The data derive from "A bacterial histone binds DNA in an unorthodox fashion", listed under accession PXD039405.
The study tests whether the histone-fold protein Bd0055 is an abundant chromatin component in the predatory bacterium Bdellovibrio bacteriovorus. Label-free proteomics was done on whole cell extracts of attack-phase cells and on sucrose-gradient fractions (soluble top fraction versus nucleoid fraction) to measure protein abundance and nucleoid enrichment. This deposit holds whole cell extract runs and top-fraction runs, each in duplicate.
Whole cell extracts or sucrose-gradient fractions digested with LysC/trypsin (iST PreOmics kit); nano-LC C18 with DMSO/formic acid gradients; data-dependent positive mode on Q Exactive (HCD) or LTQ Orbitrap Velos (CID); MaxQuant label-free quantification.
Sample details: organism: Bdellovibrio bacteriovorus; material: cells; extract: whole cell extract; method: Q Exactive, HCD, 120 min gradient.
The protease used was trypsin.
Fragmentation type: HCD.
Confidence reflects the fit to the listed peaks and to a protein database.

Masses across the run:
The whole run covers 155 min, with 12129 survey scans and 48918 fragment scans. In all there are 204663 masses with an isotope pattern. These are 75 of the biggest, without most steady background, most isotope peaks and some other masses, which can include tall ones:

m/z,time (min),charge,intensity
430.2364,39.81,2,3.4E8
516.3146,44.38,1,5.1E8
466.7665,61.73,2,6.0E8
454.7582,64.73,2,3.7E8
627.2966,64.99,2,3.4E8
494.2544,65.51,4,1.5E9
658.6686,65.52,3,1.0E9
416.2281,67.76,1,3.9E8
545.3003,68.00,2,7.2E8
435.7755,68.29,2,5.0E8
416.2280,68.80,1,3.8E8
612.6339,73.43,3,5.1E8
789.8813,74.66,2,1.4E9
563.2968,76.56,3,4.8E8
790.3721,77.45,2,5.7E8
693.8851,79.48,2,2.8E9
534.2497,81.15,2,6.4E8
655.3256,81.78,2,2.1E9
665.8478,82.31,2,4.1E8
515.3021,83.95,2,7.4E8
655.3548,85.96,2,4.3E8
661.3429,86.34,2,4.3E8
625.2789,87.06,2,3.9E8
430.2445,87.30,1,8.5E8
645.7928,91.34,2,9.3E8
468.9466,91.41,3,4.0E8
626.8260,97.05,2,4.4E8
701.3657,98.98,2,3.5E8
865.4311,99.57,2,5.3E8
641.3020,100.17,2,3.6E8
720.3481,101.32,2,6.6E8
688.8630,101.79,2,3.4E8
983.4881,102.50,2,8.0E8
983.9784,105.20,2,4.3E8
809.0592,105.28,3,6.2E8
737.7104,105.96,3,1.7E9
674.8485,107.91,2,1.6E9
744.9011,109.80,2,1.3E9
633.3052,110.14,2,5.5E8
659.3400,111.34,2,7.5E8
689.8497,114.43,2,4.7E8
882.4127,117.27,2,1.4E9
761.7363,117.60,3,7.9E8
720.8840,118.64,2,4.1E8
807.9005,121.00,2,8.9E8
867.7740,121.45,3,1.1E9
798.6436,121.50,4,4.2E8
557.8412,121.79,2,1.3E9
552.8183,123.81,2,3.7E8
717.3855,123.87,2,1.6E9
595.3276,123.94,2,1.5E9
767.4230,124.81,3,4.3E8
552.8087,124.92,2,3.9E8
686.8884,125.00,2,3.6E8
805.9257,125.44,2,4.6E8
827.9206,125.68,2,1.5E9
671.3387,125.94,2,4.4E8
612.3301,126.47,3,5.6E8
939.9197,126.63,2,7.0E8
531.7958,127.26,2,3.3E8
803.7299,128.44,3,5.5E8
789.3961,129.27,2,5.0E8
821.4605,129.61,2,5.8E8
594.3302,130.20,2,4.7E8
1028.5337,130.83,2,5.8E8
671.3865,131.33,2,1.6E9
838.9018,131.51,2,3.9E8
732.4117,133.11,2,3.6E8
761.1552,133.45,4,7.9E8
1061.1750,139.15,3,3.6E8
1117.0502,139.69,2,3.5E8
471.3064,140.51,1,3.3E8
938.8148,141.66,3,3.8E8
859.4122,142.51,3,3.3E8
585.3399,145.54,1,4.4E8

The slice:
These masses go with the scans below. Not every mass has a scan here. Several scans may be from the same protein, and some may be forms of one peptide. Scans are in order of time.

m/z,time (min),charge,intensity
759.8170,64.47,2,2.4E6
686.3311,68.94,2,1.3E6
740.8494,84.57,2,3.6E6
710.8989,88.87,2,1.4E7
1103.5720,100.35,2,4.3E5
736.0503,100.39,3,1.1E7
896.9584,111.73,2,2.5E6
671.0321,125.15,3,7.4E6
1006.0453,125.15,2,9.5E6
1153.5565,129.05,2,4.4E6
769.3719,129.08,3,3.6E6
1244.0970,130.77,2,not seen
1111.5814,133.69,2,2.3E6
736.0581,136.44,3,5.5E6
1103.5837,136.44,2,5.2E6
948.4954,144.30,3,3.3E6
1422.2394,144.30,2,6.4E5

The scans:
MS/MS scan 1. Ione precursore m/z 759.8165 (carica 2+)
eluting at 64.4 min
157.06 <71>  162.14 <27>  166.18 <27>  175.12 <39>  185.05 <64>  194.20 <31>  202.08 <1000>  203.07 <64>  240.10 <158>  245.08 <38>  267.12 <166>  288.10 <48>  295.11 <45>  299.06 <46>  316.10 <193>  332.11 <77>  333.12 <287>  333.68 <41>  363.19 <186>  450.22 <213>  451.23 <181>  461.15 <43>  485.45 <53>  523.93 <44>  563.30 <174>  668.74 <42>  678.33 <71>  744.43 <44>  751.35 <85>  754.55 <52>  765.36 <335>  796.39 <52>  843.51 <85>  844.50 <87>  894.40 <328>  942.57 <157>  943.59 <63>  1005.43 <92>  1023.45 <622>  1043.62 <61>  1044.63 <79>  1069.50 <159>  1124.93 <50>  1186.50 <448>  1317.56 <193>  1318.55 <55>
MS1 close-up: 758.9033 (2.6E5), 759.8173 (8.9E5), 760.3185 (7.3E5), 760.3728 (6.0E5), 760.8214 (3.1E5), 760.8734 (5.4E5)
Peptide matches: {"SNMYEESDLSSEK": "99%"}
Peaks accounted for: 185.05 (b2-17) | 202.08 (b2) | 203.07 (internal SD) | 267.12 (internal MY-28) | 295.11 (internal MY) | 316.10 (b3-17) | 332.11 (internal ESD) | 333.12 (b3) | 363.19 (y3) | 450.22 (y4) | 461.15 (internal EESD) | 563.30 (y5) | 678.33 (y6) | 765.36 (y7) | 894.40 (y8) | 1005.43 (y9-18) | 1023.45 (y9) | 1186.50 (y10) | 1317.56 (y11)

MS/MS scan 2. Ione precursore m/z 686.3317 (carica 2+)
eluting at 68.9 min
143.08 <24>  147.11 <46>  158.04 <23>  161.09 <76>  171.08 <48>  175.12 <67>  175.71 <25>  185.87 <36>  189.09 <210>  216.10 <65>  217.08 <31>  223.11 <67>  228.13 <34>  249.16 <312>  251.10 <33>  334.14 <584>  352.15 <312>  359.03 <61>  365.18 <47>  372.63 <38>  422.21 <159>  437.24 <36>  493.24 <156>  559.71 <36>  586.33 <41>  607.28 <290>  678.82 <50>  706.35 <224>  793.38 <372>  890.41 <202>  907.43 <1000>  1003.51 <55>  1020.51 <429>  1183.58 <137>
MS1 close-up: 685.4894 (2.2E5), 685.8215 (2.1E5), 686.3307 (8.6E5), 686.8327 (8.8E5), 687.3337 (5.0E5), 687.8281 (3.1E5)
Peptide matches: {"TSYINSVNAGSMK": "99%"}
Peaks accounted for: 147.11 (y1) | 161.09 (a2) | 171.08 (b2-18) | 189.09 (b2) | 216.10 (internal AGS) | 223.11 (internal SY-28) | 228.13 (internal IN) | 251.10 (internal SY) | 334.14 (b3-18) | 352.15 (b3) | 365.18 (y3) | 422.21 (y4) | 493.24 (y5) | 607.28 (y6) | 706.35 (y7) | 793.38 (y8) | 890.41 (y9-17) | 907.43 (y9) | 1020.51 (y10) | 1183.58 (y11)

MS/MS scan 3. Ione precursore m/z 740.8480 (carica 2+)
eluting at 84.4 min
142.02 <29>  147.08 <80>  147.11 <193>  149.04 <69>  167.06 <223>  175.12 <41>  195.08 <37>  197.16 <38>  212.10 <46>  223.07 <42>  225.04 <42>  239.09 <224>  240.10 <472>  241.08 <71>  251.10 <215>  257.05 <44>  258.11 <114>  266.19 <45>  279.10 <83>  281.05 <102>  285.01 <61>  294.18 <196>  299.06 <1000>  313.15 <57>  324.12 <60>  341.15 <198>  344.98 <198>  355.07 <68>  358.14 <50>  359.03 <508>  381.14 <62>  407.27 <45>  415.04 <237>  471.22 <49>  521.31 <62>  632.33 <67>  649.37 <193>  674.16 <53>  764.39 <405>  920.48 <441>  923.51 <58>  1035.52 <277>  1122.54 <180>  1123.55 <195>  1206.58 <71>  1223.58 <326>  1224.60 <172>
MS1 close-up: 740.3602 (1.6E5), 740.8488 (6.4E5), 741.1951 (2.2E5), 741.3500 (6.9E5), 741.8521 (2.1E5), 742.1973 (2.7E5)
Peptide matches: {"EQTSDGVDQNLFK": "99%"}
Peaks accounted for: 147.11 (y1) | 240.10 (b2-18) | 241.08 (b2-17) | 258.11 (b2) | 294.18 (y2) | 341.15 (b3-18) | 358.14 (internal DQN) | 407.27 (y3) | 471.22 (internal DQNL) | 521.31 (y4) | 632.33 (y5-17) | 649.37 (y5) | 764.39 (y6) | 920.48 (y8) | 1035.52 (y9) | 1122.54 (y10) | 1123.55 (y10 iso1) | 1206.58 (y11-17) | 1223.58 (y11)

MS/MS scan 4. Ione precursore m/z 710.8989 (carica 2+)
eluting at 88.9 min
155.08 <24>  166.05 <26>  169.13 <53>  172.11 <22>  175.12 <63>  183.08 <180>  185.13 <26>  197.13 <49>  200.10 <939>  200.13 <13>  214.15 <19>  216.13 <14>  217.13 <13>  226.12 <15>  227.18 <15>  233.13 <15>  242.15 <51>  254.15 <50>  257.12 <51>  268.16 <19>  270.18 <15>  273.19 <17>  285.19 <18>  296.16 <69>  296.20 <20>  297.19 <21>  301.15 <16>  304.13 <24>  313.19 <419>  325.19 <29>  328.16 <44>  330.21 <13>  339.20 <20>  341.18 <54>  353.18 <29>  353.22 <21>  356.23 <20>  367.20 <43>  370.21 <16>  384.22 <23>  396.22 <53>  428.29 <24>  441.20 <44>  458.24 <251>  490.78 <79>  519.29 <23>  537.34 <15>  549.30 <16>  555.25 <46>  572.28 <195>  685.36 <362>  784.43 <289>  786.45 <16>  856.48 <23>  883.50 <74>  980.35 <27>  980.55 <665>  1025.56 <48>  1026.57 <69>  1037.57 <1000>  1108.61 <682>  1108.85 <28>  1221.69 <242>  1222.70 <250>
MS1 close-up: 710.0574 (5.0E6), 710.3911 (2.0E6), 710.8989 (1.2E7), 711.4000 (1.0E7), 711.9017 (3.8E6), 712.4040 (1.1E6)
Peptide matches: {"AQLAGPVVLNPGER": "99%"}
Peaks accounted for: 155.08 (internal GP) | 169.13 (internal PV-28) | 172.11 (a2) | 175.12 (y1) | 183.08 (b2-17) | 185.13 (internal LA) | 197.13 (internal PV) | 200.10 (b2) | 214.15 (internal QL-28) | 226.12 (internal AGP) | 242.15 (internal QL) | 254.15 (internal GPV) | 285.19 (a3) | 296.16 (b3-17) | 296.20 (internal PVV) | 313.19 (b3) | 325.19 (internal LNP) | 339.20 (internal LAGP) | 353.22 (internal GPVV) | 356.23 (a4) | 367.20 (b4-17) | 370.21 (internal QLAG) | 384.22 (b4) | 441.20 (y4-17) | 458.24 (y4) | 490.78 (y9^2) | 519.29 (y10^2) | 555.25 (y5-17) | 572.28 (y5) | 685.36 (y6) | 784.43 (y7) | 883.50 (y8) | 980.55 (y9) | 1037.57 (y10) | 1108.61 (y11) | 1221.69 (y12) | 1222.70 (y12 iso1)

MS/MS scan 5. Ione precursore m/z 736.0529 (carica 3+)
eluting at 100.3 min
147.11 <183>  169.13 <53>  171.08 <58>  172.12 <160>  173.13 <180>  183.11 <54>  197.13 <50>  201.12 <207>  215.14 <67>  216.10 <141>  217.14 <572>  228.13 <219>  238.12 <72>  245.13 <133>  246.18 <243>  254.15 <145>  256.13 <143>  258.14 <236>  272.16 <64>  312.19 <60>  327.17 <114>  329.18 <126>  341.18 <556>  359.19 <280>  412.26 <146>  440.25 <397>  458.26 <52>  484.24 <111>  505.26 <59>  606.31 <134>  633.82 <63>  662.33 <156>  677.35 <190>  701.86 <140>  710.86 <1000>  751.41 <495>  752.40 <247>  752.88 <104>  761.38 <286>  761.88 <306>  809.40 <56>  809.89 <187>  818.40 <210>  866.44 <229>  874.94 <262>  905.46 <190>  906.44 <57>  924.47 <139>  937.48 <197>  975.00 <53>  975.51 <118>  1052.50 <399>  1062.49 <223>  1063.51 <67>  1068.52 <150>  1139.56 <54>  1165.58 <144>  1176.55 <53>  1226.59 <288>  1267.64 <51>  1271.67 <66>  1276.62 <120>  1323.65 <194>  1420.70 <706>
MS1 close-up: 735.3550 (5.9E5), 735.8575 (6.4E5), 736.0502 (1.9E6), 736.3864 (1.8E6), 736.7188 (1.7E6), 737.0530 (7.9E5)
Peptide matches: {"SGLTVLNTPGTIDADYRGEVK": "98%"}
Peaks accounted for: 147.11 (y1) | 173.13 (internal TV-28) | 183.11 (internal TV-18) | 197.13 (internal LT-18) | 201.12 (internal TV) | 215.14 (internal LT) | 216.10 (internal NT) | 228.13 (internal LN) | 238.12 (internal TPG-18) | 246.18 (y2) | 254.15 (internal GLT-18) | 256.13 (internal TPG) | 258.14 (b3) | 272.16 (internal GLT) | 329.18 (internal LNT) | 341.18 (b4-18) | 359.19 (b4) | 440.25 (b5-18) | 458.26 (b5) | 484.24 (internal PGTID) | 633.82 (y11^2) | 662.33 (y12^2) | 701.86 (y13-18^2) | 710.86 (y13^2) | 751.41 (y6) | 761.38 (y14^2) | 809.40 (y15-18^2) | 809.89 (y15-17^2) | 818.40 (y15^2) | 866.44 (y7) | 874.94 (y16^2) | 924.47 (y17^2) | 937.48 (y8) | 975.00 (y18^2) | 975.51 (y18^2 iso1) | 1052.50 (y9) | 1165.58 (y10) | 1323.65 (y12) | 1420.70 (y13)
Likely also present: MISAYDIATSGDVK (2+), giving 245.13 (b2) | 505.26 (y5) | 606.31 (y6) | 677.35 (y7) | 905.46 (y9) | 1068.52 (y10) | 1139.56 (y11) | 1226.59 (y12)

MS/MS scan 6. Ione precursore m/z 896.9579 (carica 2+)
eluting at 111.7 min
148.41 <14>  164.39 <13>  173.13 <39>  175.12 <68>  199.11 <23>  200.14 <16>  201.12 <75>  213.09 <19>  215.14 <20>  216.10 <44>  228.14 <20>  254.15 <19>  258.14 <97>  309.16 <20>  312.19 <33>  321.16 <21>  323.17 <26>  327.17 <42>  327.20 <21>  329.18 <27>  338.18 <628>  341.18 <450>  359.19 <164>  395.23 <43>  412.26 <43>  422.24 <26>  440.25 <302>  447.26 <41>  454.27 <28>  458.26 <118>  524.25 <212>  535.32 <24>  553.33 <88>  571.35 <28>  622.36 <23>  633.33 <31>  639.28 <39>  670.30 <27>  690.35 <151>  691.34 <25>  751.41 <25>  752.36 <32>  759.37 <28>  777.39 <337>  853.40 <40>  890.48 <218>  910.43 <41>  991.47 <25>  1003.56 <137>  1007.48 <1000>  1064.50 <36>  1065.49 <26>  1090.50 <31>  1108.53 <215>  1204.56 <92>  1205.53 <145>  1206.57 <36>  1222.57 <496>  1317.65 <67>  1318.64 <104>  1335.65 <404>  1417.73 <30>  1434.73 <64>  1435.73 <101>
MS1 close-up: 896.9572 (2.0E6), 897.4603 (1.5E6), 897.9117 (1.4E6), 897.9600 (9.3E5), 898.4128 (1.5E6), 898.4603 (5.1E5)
Relative to scan 5, this peptide measures about 413.24 Da lighter. Shared peaks include scan 5's b3, b4 and b5. Moved by the same mass: scan 5's y6 to 338.18 (y2 here), y8 to 524.25 (y4 here), y10 to 752.36 (y6 here), y12 to 910.43 (y8 here), y13 to 1007.48 (y9 here).
Peptide matches: {"SGLTVLNTPGTIDADYR": "99%"}
Peaks accounted for: 173.13 (internal TV-28) | 175.12 (y1) | 199.11 (internal TP) | 200.14 (internal LN-28) | 201.12 (internal TV) | 215.14 (internal LT) | 216.10 (internal NT) | 228.14 (internal LN) | 258.14 (b3) | 321.16 (y2-17) | 327.20 (internal VLN) | 329.18 (internal LNT) | 338.18 (y2) | 341.18 (b4-18) | 359.19 (b4) | 440.25 (b5-18) | 458.26 (b5) | 524.25 (y4) | 553.33 (b6-18) | 571.35 (b6) | 752.36 (y6) | 853.40 (y7) | 910.43 (y8) | 1007.48 (y9) | 1108.53 (y10) | 1204.56 (y11-18) | 1205.53 (y11-17) | 1222.57 (y11) | 1317.65 (y12-18) | 1318.64 (y12-17) | 1335.65 (y12) | 1434.73 (y13) | 1435.73 (y13 iso1)

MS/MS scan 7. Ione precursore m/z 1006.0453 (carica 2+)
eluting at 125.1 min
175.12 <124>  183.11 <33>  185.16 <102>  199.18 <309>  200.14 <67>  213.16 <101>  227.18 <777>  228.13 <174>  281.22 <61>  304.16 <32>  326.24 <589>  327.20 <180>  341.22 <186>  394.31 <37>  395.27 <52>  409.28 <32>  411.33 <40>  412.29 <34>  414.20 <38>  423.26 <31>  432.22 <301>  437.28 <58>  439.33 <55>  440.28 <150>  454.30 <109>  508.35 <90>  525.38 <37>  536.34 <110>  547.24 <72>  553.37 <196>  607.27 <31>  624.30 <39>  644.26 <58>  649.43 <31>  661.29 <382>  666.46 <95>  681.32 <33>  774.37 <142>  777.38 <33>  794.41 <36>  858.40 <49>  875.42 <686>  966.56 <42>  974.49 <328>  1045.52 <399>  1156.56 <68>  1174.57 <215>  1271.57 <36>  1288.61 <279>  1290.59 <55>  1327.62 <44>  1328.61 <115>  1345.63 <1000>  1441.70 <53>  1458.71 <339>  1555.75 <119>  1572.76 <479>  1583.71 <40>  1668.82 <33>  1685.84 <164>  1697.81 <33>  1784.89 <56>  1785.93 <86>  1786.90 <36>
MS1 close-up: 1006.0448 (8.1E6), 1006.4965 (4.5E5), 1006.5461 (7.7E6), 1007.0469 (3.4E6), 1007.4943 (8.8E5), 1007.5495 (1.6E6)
Peptide matches: {"IIVINLGNEAVTINDQER": "99%"}
Peaks accounted for: 175.12 (y1) | 185.16 (internal IV-28) | 199.18 (a2) | 200.14 (internal IN-28) | 213.16 (internal IV) | 227.18 (b2) | 228.13 (internal IN) | 304.16 (y2) | 326.24 (b3) | 327.20 (internal VIN) | 341.22 (internal INL) | 411.33 (a4) | 414.20 (y3-18) | 432.22 (y3) | 439.33 (b4) | 440.28 (internal IVIN) | 525.38 (a5) | 536.34 (b5-17) | 547.24 (y4) | 553.37 (b5) | 644.26 (y5-17) | 649.43 (b6-17) | 661.29 (y5) | 666.46 (b6) | 774.37 (y6) | 858.40 (y7-17) | 875.42 (y7) | 966.56 (b9) | 974.49 (y8) | 1045.52 (y9) | 1156.56 (y10-18) | 1174.57 (y10) | 1271.57 (y11-17) | 1288.61 (y11) | 1327.62 (y12-18) | 1328.61 (y12-17) | 1345.63 (y12) | 1441.70 (y13-17) | 1458.71 (y13) | 1572.76 (y14) | 1668.82 (y15-17) | 1685.84 (y15)

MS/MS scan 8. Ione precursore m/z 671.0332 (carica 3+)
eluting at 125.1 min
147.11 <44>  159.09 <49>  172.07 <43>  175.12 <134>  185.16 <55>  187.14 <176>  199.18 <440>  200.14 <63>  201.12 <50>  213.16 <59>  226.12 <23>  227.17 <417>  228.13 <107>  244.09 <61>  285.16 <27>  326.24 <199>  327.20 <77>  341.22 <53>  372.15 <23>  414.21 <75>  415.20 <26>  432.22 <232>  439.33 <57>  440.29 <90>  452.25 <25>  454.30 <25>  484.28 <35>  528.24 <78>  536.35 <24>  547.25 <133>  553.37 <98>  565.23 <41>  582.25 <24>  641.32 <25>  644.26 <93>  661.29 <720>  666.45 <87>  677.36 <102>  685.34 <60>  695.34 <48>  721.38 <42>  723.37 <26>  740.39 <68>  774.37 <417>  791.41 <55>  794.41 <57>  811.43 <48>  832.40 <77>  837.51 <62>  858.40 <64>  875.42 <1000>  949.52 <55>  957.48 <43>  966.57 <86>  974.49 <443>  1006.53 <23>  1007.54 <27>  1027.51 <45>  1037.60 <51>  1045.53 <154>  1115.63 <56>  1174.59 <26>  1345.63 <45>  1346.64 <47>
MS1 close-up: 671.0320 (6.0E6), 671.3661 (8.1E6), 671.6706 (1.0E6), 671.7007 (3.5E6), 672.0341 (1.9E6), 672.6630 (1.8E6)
The same neutral mass as scan 7, at another charge and at about the same time. Shared peaks include that scan's y3, y4, y5, y6, y7, y8, y9 and y12.
Peptide matches: {"IIVINLGNEAVTINDQER": "99%"}
Peaks accounted for: 172.07 (internal GN) | 175.12 (y1) | 185.16 (internal IV-28) | 199.18 (a2) | 200.14 (internal IN-28) | 201.12 (internal VT) | 213.16 (internal IV) | 227.17 (b2) | 228.13 (internal IN) | 244.09 (internal NE) | 285.16 (internal NLG) | 326.24 (b3) | 327.20 (internal VIN) | 341.22 (internal INL) | 372.15 (internal GNEA) | 414.21 (y3-18) | 415.20 (y3-17) | 432.22 (y3) | 439.33 (b4) | 440.29 (internal IVIN) | 536.35 (b5-17) | 547.25 (y4) | 553.37 (b5) | 644.26 (y5-17) | 661.29 (y5) | 666.45 (b6) | 774.37 (y6) | 837.51 (b8) | 875.42 (y7) | 966.57 (b9) | 974.49 (y8) | 1027.51 (y9-18) | 1037.60 (b10) | 1045.53 (y9) | 1345.63 (y12)

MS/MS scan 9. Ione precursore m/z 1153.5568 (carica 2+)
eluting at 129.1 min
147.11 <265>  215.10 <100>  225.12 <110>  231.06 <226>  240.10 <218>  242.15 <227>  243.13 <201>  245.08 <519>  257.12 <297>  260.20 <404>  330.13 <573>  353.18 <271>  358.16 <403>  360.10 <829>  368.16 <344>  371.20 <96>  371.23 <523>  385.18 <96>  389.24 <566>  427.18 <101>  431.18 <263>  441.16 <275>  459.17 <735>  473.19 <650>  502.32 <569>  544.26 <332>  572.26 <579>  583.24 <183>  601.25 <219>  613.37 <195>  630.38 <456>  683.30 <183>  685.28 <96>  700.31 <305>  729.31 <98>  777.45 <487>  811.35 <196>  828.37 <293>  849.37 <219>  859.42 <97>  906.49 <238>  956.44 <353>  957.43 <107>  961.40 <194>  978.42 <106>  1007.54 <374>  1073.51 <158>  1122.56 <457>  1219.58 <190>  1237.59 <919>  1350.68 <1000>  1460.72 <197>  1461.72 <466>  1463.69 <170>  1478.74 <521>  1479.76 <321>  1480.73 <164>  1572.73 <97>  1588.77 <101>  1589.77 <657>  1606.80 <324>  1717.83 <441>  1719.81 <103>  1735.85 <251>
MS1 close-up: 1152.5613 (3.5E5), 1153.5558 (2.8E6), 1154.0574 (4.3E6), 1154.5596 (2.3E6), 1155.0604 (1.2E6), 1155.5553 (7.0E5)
Peptide matches: {"VDDELQQQLDDTEFQIELK": "99%"}
Peaks accounted for: 147.11 (y1) | 215.10 (b2) | 225.12 (internal EL-18) | 231.06 (internal DD) | 242.15 (internal LQ) | 243.13 (internal EL) | 245.08 (internal DE) | 257.12 (internal QQ) | 260.20 (y2) | 330.13 (b3) | 358.16 (internal DEL) | 360.10 (internal DDE) | 371.23 (y3-18) | 385.18 (internal QQQ) | 389.24 (y3) | 431.18 (a4) | 441.16 (b4-18) | 459.17 (b4) | 473.19 (internal DDEL) | 502.32 (y4) | 544.26 (a5) | 572.26 (b5) | 630.38 (y5) | 700.31 (b6) | 777.45 (y6) | 811.35 (b7-17) | 828.37 (b7) | 859.42 (y14-17^2) | 906.49 (y7) | 956.44 (b8) | 1007.54 (y8) | 1122.56 (y9) | 1219.58 (y10-18) | 1237.59 (y10) | 1350.68 (y11) | 1460.72 (y12-18) | 1461.72 (y12-17) | 1478.74 (y12) | 1588.77 (y13-18) | 1589.77 (y13-17) | 1606.80 (y13) | 1717.83 (y14-17)

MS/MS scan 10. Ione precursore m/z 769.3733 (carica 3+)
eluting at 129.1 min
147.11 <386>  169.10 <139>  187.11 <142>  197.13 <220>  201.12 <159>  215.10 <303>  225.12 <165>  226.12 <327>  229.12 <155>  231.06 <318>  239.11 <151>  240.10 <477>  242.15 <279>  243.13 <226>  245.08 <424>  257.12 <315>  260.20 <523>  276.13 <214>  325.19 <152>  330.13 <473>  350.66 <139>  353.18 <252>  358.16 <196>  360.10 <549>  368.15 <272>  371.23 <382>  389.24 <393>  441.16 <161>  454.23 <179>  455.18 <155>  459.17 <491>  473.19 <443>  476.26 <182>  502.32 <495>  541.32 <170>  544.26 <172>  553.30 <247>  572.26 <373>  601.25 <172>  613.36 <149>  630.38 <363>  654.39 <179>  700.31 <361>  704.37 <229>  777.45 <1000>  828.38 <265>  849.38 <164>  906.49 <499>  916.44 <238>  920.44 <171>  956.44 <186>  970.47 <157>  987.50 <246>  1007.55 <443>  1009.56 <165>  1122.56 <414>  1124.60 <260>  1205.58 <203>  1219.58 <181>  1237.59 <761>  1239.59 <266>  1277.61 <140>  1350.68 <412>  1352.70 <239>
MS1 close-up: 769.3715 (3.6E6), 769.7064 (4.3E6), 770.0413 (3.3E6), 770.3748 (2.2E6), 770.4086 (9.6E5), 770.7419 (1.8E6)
The same neutral mass as scan 9, in a different charge state and at about the same time. Recurring here: scan 9's y4, y5, y6, y7, y8, y9, y10 and y11.
Peptide matches: {"VDDELQQQLDDTEFQIELK": "99%"}
Peaks accounted for: 147.11 (y1) | 187.11 (a2) | 201.12 (internal LD-28) | 215.10 (b2) | 225.12 (internal EL-18) | 229.12 (internal LD) | 231.06 (internal DD) | 242.15 (internal LQ) | 243.13 (internal EL) | 245.08 (internal DE) | 257.12 (internal QQ) | 260.20 (y2) | 276.13 (internal FQ) | 330.13 (b3) | 358.16 (internal DEL) | 360.10 (internal DDE) | 371.23 (y3-18) | 389.24 (y3) | 441.16 (b4-18) | 459.17 (b4) | 473.19 (internal DDEL) | 502.32 (y4) | 544.26 (a5) | 572.26 (b5) | 613.36 (y5-17) | 630.38 (y5) | 700.31 (b6) | 777.45 (y6) | 828.38 (b7) | 906.49 (y7) | 956.44 (b8) | 1007.55 (y8) | 1122.56 (y9) | 1219.58 (y10-18) | 1237.59 (y10) | 1350.68 (y11)

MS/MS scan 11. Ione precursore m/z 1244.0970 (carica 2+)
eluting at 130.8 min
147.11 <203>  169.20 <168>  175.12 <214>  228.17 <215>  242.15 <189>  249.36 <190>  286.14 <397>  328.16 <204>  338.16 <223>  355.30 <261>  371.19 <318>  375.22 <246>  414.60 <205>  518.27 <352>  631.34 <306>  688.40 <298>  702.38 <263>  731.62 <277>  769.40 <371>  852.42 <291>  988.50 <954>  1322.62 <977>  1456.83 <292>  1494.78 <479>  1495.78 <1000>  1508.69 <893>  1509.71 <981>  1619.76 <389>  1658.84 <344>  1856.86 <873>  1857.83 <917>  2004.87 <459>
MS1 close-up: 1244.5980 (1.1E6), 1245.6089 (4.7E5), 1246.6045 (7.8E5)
Peptide matches: {"LGAELFGYQSVSDDTTDVTEALR": "90%"}
Peaks accounted for: 175.12 (y1) | 242.15 (b3) | 371.19 (b4) | 631.34 (b6) | 688.40 (y6) | 988.50 (y9-17) | 1322.62 (y12) | 1508.69 (y14) | 1619.76 (y15-17) | 1856.86 (y17)

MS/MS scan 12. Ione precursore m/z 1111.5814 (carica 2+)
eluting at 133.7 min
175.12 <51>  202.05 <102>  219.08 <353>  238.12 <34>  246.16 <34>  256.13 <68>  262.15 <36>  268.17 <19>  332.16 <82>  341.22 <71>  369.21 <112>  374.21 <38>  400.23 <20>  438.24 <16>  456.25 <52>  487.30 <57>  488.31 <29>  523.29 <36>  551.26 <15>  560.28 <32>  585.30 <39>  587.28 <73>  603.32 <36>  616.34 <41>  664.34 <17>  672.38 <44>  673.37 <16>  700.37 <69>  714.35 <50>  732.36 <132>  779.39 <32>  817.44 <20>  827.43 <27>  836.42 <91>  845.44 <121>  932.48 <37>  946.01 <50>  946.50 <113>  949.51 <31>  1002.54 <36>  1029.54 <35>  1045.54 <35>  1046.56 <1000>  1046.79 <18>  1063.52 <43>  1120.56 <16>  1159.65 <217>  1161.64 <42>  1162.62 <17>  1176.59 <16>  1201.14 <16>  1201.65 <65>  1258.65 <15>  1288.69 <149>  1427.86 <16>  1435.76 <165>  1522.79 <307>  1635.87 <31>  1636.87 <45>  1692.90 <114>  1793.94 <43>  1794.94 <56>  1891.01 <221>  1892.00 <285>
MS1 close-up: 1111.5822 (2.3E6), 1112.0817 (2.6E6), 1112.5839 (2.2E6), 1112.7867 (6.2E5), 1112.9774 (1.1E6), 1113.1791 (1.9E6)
Peptide matches: {"AM[Oxidation]IPTGLSFEIPLGYEIQAR": "99%"}
Peaks accounted for: 175.12 (y1) | 219.08 (b2) | 238.12 (internal PTG-18) | 246.16 (y2) | 256.13 (internal PTG) | 268.17 (b3-64) | 332.16 (b3) | 369.21 (internal IPTG) | 374.21 (y3) | 456.25 (internal PTGLS) | 487.30 (y4) | 523.29 (b6-64) | 587.28 (b6) | 616.34 (y5) | 672.38 (a7) | 700.37 (b7) | 836.42 (y7) | 932.48 (y8-17) | 946.01 (y17^2) | 949.51 (y8) | 1002.54 (y18^2) | 1029.54 (y9-17) | 1046.56 (y9) | 1063.52 (b10) | 1159.65 (y10) | 1176.59 (b11) | 1288.69 (y11) | 1435.76 (y12) | 1522.79 (y13) | 1635.87 (y14) | 1636.87 (y14 iso1) | 1692.90 (y15) | 1793.94 (y16) | 1794.94 (y16 iso1) | 1891.01 (y17) | 1892.00 (y17 iso1)

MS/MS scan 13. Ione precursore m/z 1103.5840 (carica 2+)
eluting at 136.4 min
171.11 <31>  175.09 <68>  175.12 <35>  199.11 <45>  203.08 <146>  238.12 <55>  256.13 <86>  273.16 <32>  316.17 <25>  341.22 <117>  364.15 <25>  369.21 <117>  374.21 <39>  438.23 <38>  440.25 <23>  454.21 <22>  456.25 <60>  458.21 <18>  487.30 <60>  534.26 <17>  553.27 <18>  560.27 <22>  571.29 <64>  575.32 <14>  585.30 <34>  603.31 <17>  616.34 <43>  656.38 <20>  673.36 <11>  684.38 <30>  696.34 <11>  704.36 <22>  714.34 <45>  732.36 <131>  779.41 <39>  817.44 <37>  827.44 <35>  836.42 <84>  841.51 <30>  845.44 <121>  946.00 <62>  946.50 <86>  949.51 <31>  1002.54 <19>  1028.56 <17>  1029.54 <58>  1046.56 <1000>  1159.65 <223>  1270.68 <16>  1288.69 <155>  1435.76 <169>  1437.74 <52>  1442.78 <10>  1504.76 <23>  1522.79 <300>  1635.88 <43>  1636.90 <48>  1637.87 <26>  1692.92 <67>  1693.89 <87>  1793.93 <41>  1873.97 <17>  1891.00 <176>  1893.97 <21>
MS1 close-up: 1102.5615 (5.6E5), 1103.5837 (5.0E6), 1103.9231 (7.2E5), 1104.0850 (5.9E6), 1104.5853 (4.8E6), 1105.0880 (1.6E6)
Against scan 12, the neutral mass is about 15.99 Da lighter. Shared peaks include that scan's y12, y13, y14, y15, y16, y17, y17^2 and y18^2. Moved by the same mass: scan 12's b2 to 203.08, b3 to 316.17, b6 to 571.29, b7 to 684.38.
Peptide matches: {"AMIPTGLSFEIPLGYEIQAR": "99%"}
Peaks accounted for: 171.11 (internal GL) | 175.09 (a2) | 175.12 (y1) | 199.11 (internal PT) | 203.08 (b2) | 238.12 (internal PTG-18) | 256.13 (internal PTG) | 316.17 (b3) | 364.15 (internal SFE) | 369.21 (internal IPTG) | 374.21 (y3) | 456.25 (internal PTGLS) | 487.30 (y4) | 534.26 (internal YEIQ) | 553.27 (b6-18) | 560.27 (internal PLGYE) | 571.29 (b6) | 603.31 (internal PTGLSF) | 616.34 (y5) | 656.38 (a7) | 673.36 (internal PLGYEI) | 684.38 (b7) | 779.41 (y6) | 836.42 (y7) | 946.00 (y17^2) | 946.50 (y17^2 iso1) | 949.51 (y8) | 1002.54 (y18^2) | 1028.56 (y9-18) | 1029.54 (y9-17) | 1046.56 (y9) | 1159.65 (y10) | 1270.68 (y11-18) | 1288.69 (y11) | 1435.76 (y12) | 1504.76 (y13-18) | 1522.79 (y13) | 1635.88 (y14) | 1692.92 (y15) | 1793.93 (y16) | 1873.97 (y17-17) | 1891.00 (y17)

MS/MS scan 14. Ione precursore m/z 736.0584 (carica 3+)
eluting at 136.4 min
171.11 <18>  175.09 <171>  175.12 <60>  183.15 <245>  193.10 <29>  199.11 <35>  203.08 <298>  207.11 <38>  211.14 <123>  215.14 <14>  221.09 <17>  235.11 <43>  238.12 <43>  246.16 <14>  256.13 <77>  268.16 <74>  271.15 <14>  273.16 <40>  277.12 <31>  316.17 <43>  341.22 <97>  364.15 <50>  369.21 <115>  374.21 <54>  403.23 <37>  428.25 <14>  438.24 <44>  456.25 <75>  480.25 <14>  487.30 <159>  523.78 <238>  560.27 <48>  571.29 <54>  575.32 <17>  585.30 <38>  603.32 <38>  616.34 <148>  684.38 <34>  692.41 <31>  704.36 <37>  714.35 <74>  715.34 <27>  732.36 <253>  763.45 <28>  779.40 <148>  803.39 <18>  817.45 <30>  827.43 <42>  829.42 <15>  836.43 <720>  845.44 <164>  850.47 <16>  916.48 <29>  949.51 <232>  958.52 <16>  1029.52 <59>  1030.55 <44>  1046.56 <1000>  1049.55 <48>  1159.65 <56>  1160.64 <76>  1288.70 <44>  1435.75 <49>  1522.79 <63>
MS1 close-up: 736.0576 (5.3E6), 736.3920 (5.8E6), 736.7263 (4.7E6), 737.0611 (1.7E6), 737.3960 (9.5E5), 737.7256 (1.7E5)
Same neutral mass as scan 13, in a different charge state and at about the same time. The peaks in common include that scan's y6, y7, y8, y9, y10, y11, y12 and y13.
Peptide matches: {"AMIPTGLSFEIPLGYEIQAR": "99%"}
Peaks accounted for: 171.11 (internal GL) | 175.09 (a2) | 175.12 (y1) | 183.15 (internal IP-28) | 193.10 (internal GY-28) | 199.11 (internal PT) | 203.08 (b2) | 207.11 (internal SF-28) | 211.14 (internal IP) | 221.09 (internal GY) | 235.11 (internal SF) | 238.12 (internal PTG-18) | 246.16 (y2) | 256.13 (internal PTG) | 268.16 (internal PLG) | 277.12 (internal FE) | 316.17 (b3) | 364.15 (internal SFE) | 369.21 (internal IPTG) | 374.21 (y3) | 456.25 (internal PTGLS) | 487.30 (y4) | 523.78 (y9^2) | 560.27 (internal PLGYE) | 571.29 (b6) | 603.32 (internal PTGLSF) | 616.34 (y5) | 684.38 (b7) | 779.40 (y6) | 836.43 (y7) | 949.51 (y8) | 1046.56 (y9) | 1159.65 (y10) | 1288.70 (y11) | 1435.75 (y12) | 1522.79 (y13)

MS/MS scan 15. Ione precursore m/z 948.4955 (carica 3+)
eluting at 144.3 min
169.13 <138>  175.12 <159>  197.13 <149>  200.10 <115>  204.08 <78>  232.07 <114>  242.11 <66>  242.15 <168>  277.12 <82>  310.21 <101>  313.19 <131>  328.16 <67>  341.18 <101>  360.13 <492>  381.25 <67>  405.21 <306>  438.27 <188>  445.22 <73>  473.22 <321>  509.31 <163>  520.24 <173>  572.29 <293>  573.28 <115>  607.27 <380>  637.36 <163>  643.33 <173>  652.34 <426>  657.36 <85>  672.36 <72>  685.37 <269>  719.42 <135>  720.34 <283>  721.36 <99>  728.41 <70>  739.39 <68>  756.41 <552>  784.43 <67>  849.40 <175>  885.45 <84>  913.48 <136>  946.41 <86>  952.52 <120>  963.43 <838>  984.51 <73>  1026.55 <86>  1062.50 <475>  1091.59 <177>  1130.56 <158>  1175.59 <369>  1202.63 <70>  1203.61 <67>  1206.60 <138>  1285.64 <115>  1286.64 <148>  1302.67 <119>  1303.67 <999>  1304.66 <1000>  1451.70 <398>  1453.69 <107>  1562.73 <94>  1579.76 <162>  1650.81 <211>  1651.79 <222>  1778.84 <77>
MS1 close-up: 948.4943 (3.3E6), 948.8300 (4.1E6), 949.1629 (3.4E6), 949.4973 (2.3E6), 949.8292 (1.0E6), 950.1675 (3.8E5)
Peptide matches: {"C[Carbamidomethyl]AQLVLAPVIQAQFELVNELSDTER": "99%"}
Peaks accounted for: 169.13 (internal PV-28) | 175.12 (y1) | 197.13 (internal PV) | 200.10 (internal AQ) | 204.08 (a2) | 232.07 (b2) | 242.15 (internal QL) | 277.12 (internal FE) | 310.21 (internal PVI) | 313.19 (internal AQL) | 328.16 (internal QAQ) | 360.13 (b3) | 381.25 (internal VLAP) | 405.21 (y3) | 438.27 (internal PVIQ) | 445.22 (a4) | 473.22 (b4) | 509.31 (internal PVIQA) | 520.24 (y4) | 572.29 (b5) | 607.27 (y5) | 637.36 (internal PVIQAQ) | 685.37 (b6) | 728.41 (a7) | 756.41 (b7) | 849.40 (y7) | 946.41 (y8-17) | 952.52 (b9) | 963.43 (y8) | 1062.50 (y9) | 1175.59 (y10) | 1451.70 (y12) | 1562.73 (y13-17) | 1579.76 (y13) | 1650.81 (y14) | 1778.84 (y15)

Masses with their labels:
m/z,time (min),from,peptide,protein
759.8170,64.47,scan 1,SNMYEESDLSSEK,Uncharacterized protein (Q6MQK4)
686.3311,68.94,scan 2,TSYINSVNAGSMK,Uncharacterized protein (Q6MQK4)
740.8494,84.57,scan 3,EQTSDGVDQNLFK,Uncharacterized protein (Q6MQK4)
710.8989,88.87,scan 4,AQLAGPVVLNPGER,dut
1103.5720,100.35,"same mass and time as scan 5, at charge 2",SGLTVLNTPGTIDADYRGEVK,dut
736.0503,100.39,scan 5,SGLTVLNTPGTIDADYRGEVK,dut
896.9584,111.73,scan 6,SGLTVLNTPGTIDADYR,dut
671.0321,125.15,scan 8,IIVINLGNEAVTINDQER,dut
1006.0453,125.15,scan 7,IIVINLGNEAVTINDQER,dut
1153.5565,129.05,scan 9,VDDELQQQLDDTEFQIELK,Uncharacterized protein (Q6MQK4)
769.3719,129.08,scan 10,VDDELQQQLDDTEFQIELK,Uncharacterized protein (Q6MQK4)
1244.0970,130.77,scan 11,LGAELFGYQSVSDDTTDVTEALR,Uncharacterized protein (Q6MQK4)
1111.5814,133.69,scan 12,AM[Oxidation]IPTGLSFEIPLGYEIQAR,dut
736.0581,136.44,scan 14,AMIPTGLSFEIPLGYEIQAR,dut
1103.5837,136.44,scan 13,AMIPTGLSFEIPLGYEIQAR,dut
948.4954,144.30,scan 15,C[Carbamidomethyl]AQLVLAPVIQAQFELVNELSDTER,dut
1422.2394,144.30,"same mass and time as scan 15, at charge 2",C[Carbamidomethyl]AQLVLAPVIQAQFELVNELSDTER,dut

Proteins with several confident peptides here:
- Scans 1, 2, 3, 9, 10 and 11: 5 peptides of Uncharacterized protein (Bd0462, Q6MQK4). These scans cover residues 203-238, 314-326, 333-345 and 357-375 of its 382 residues.
- Scans 4, 5, 6, 7, 8, 12, 13, 14 and 15: 6 peptides of Deoxyuridine 5'-triphosphate nucleotidohydrolase (dut, P61906). These scans cover residues 33-66 and 75-138 of its 149 residues.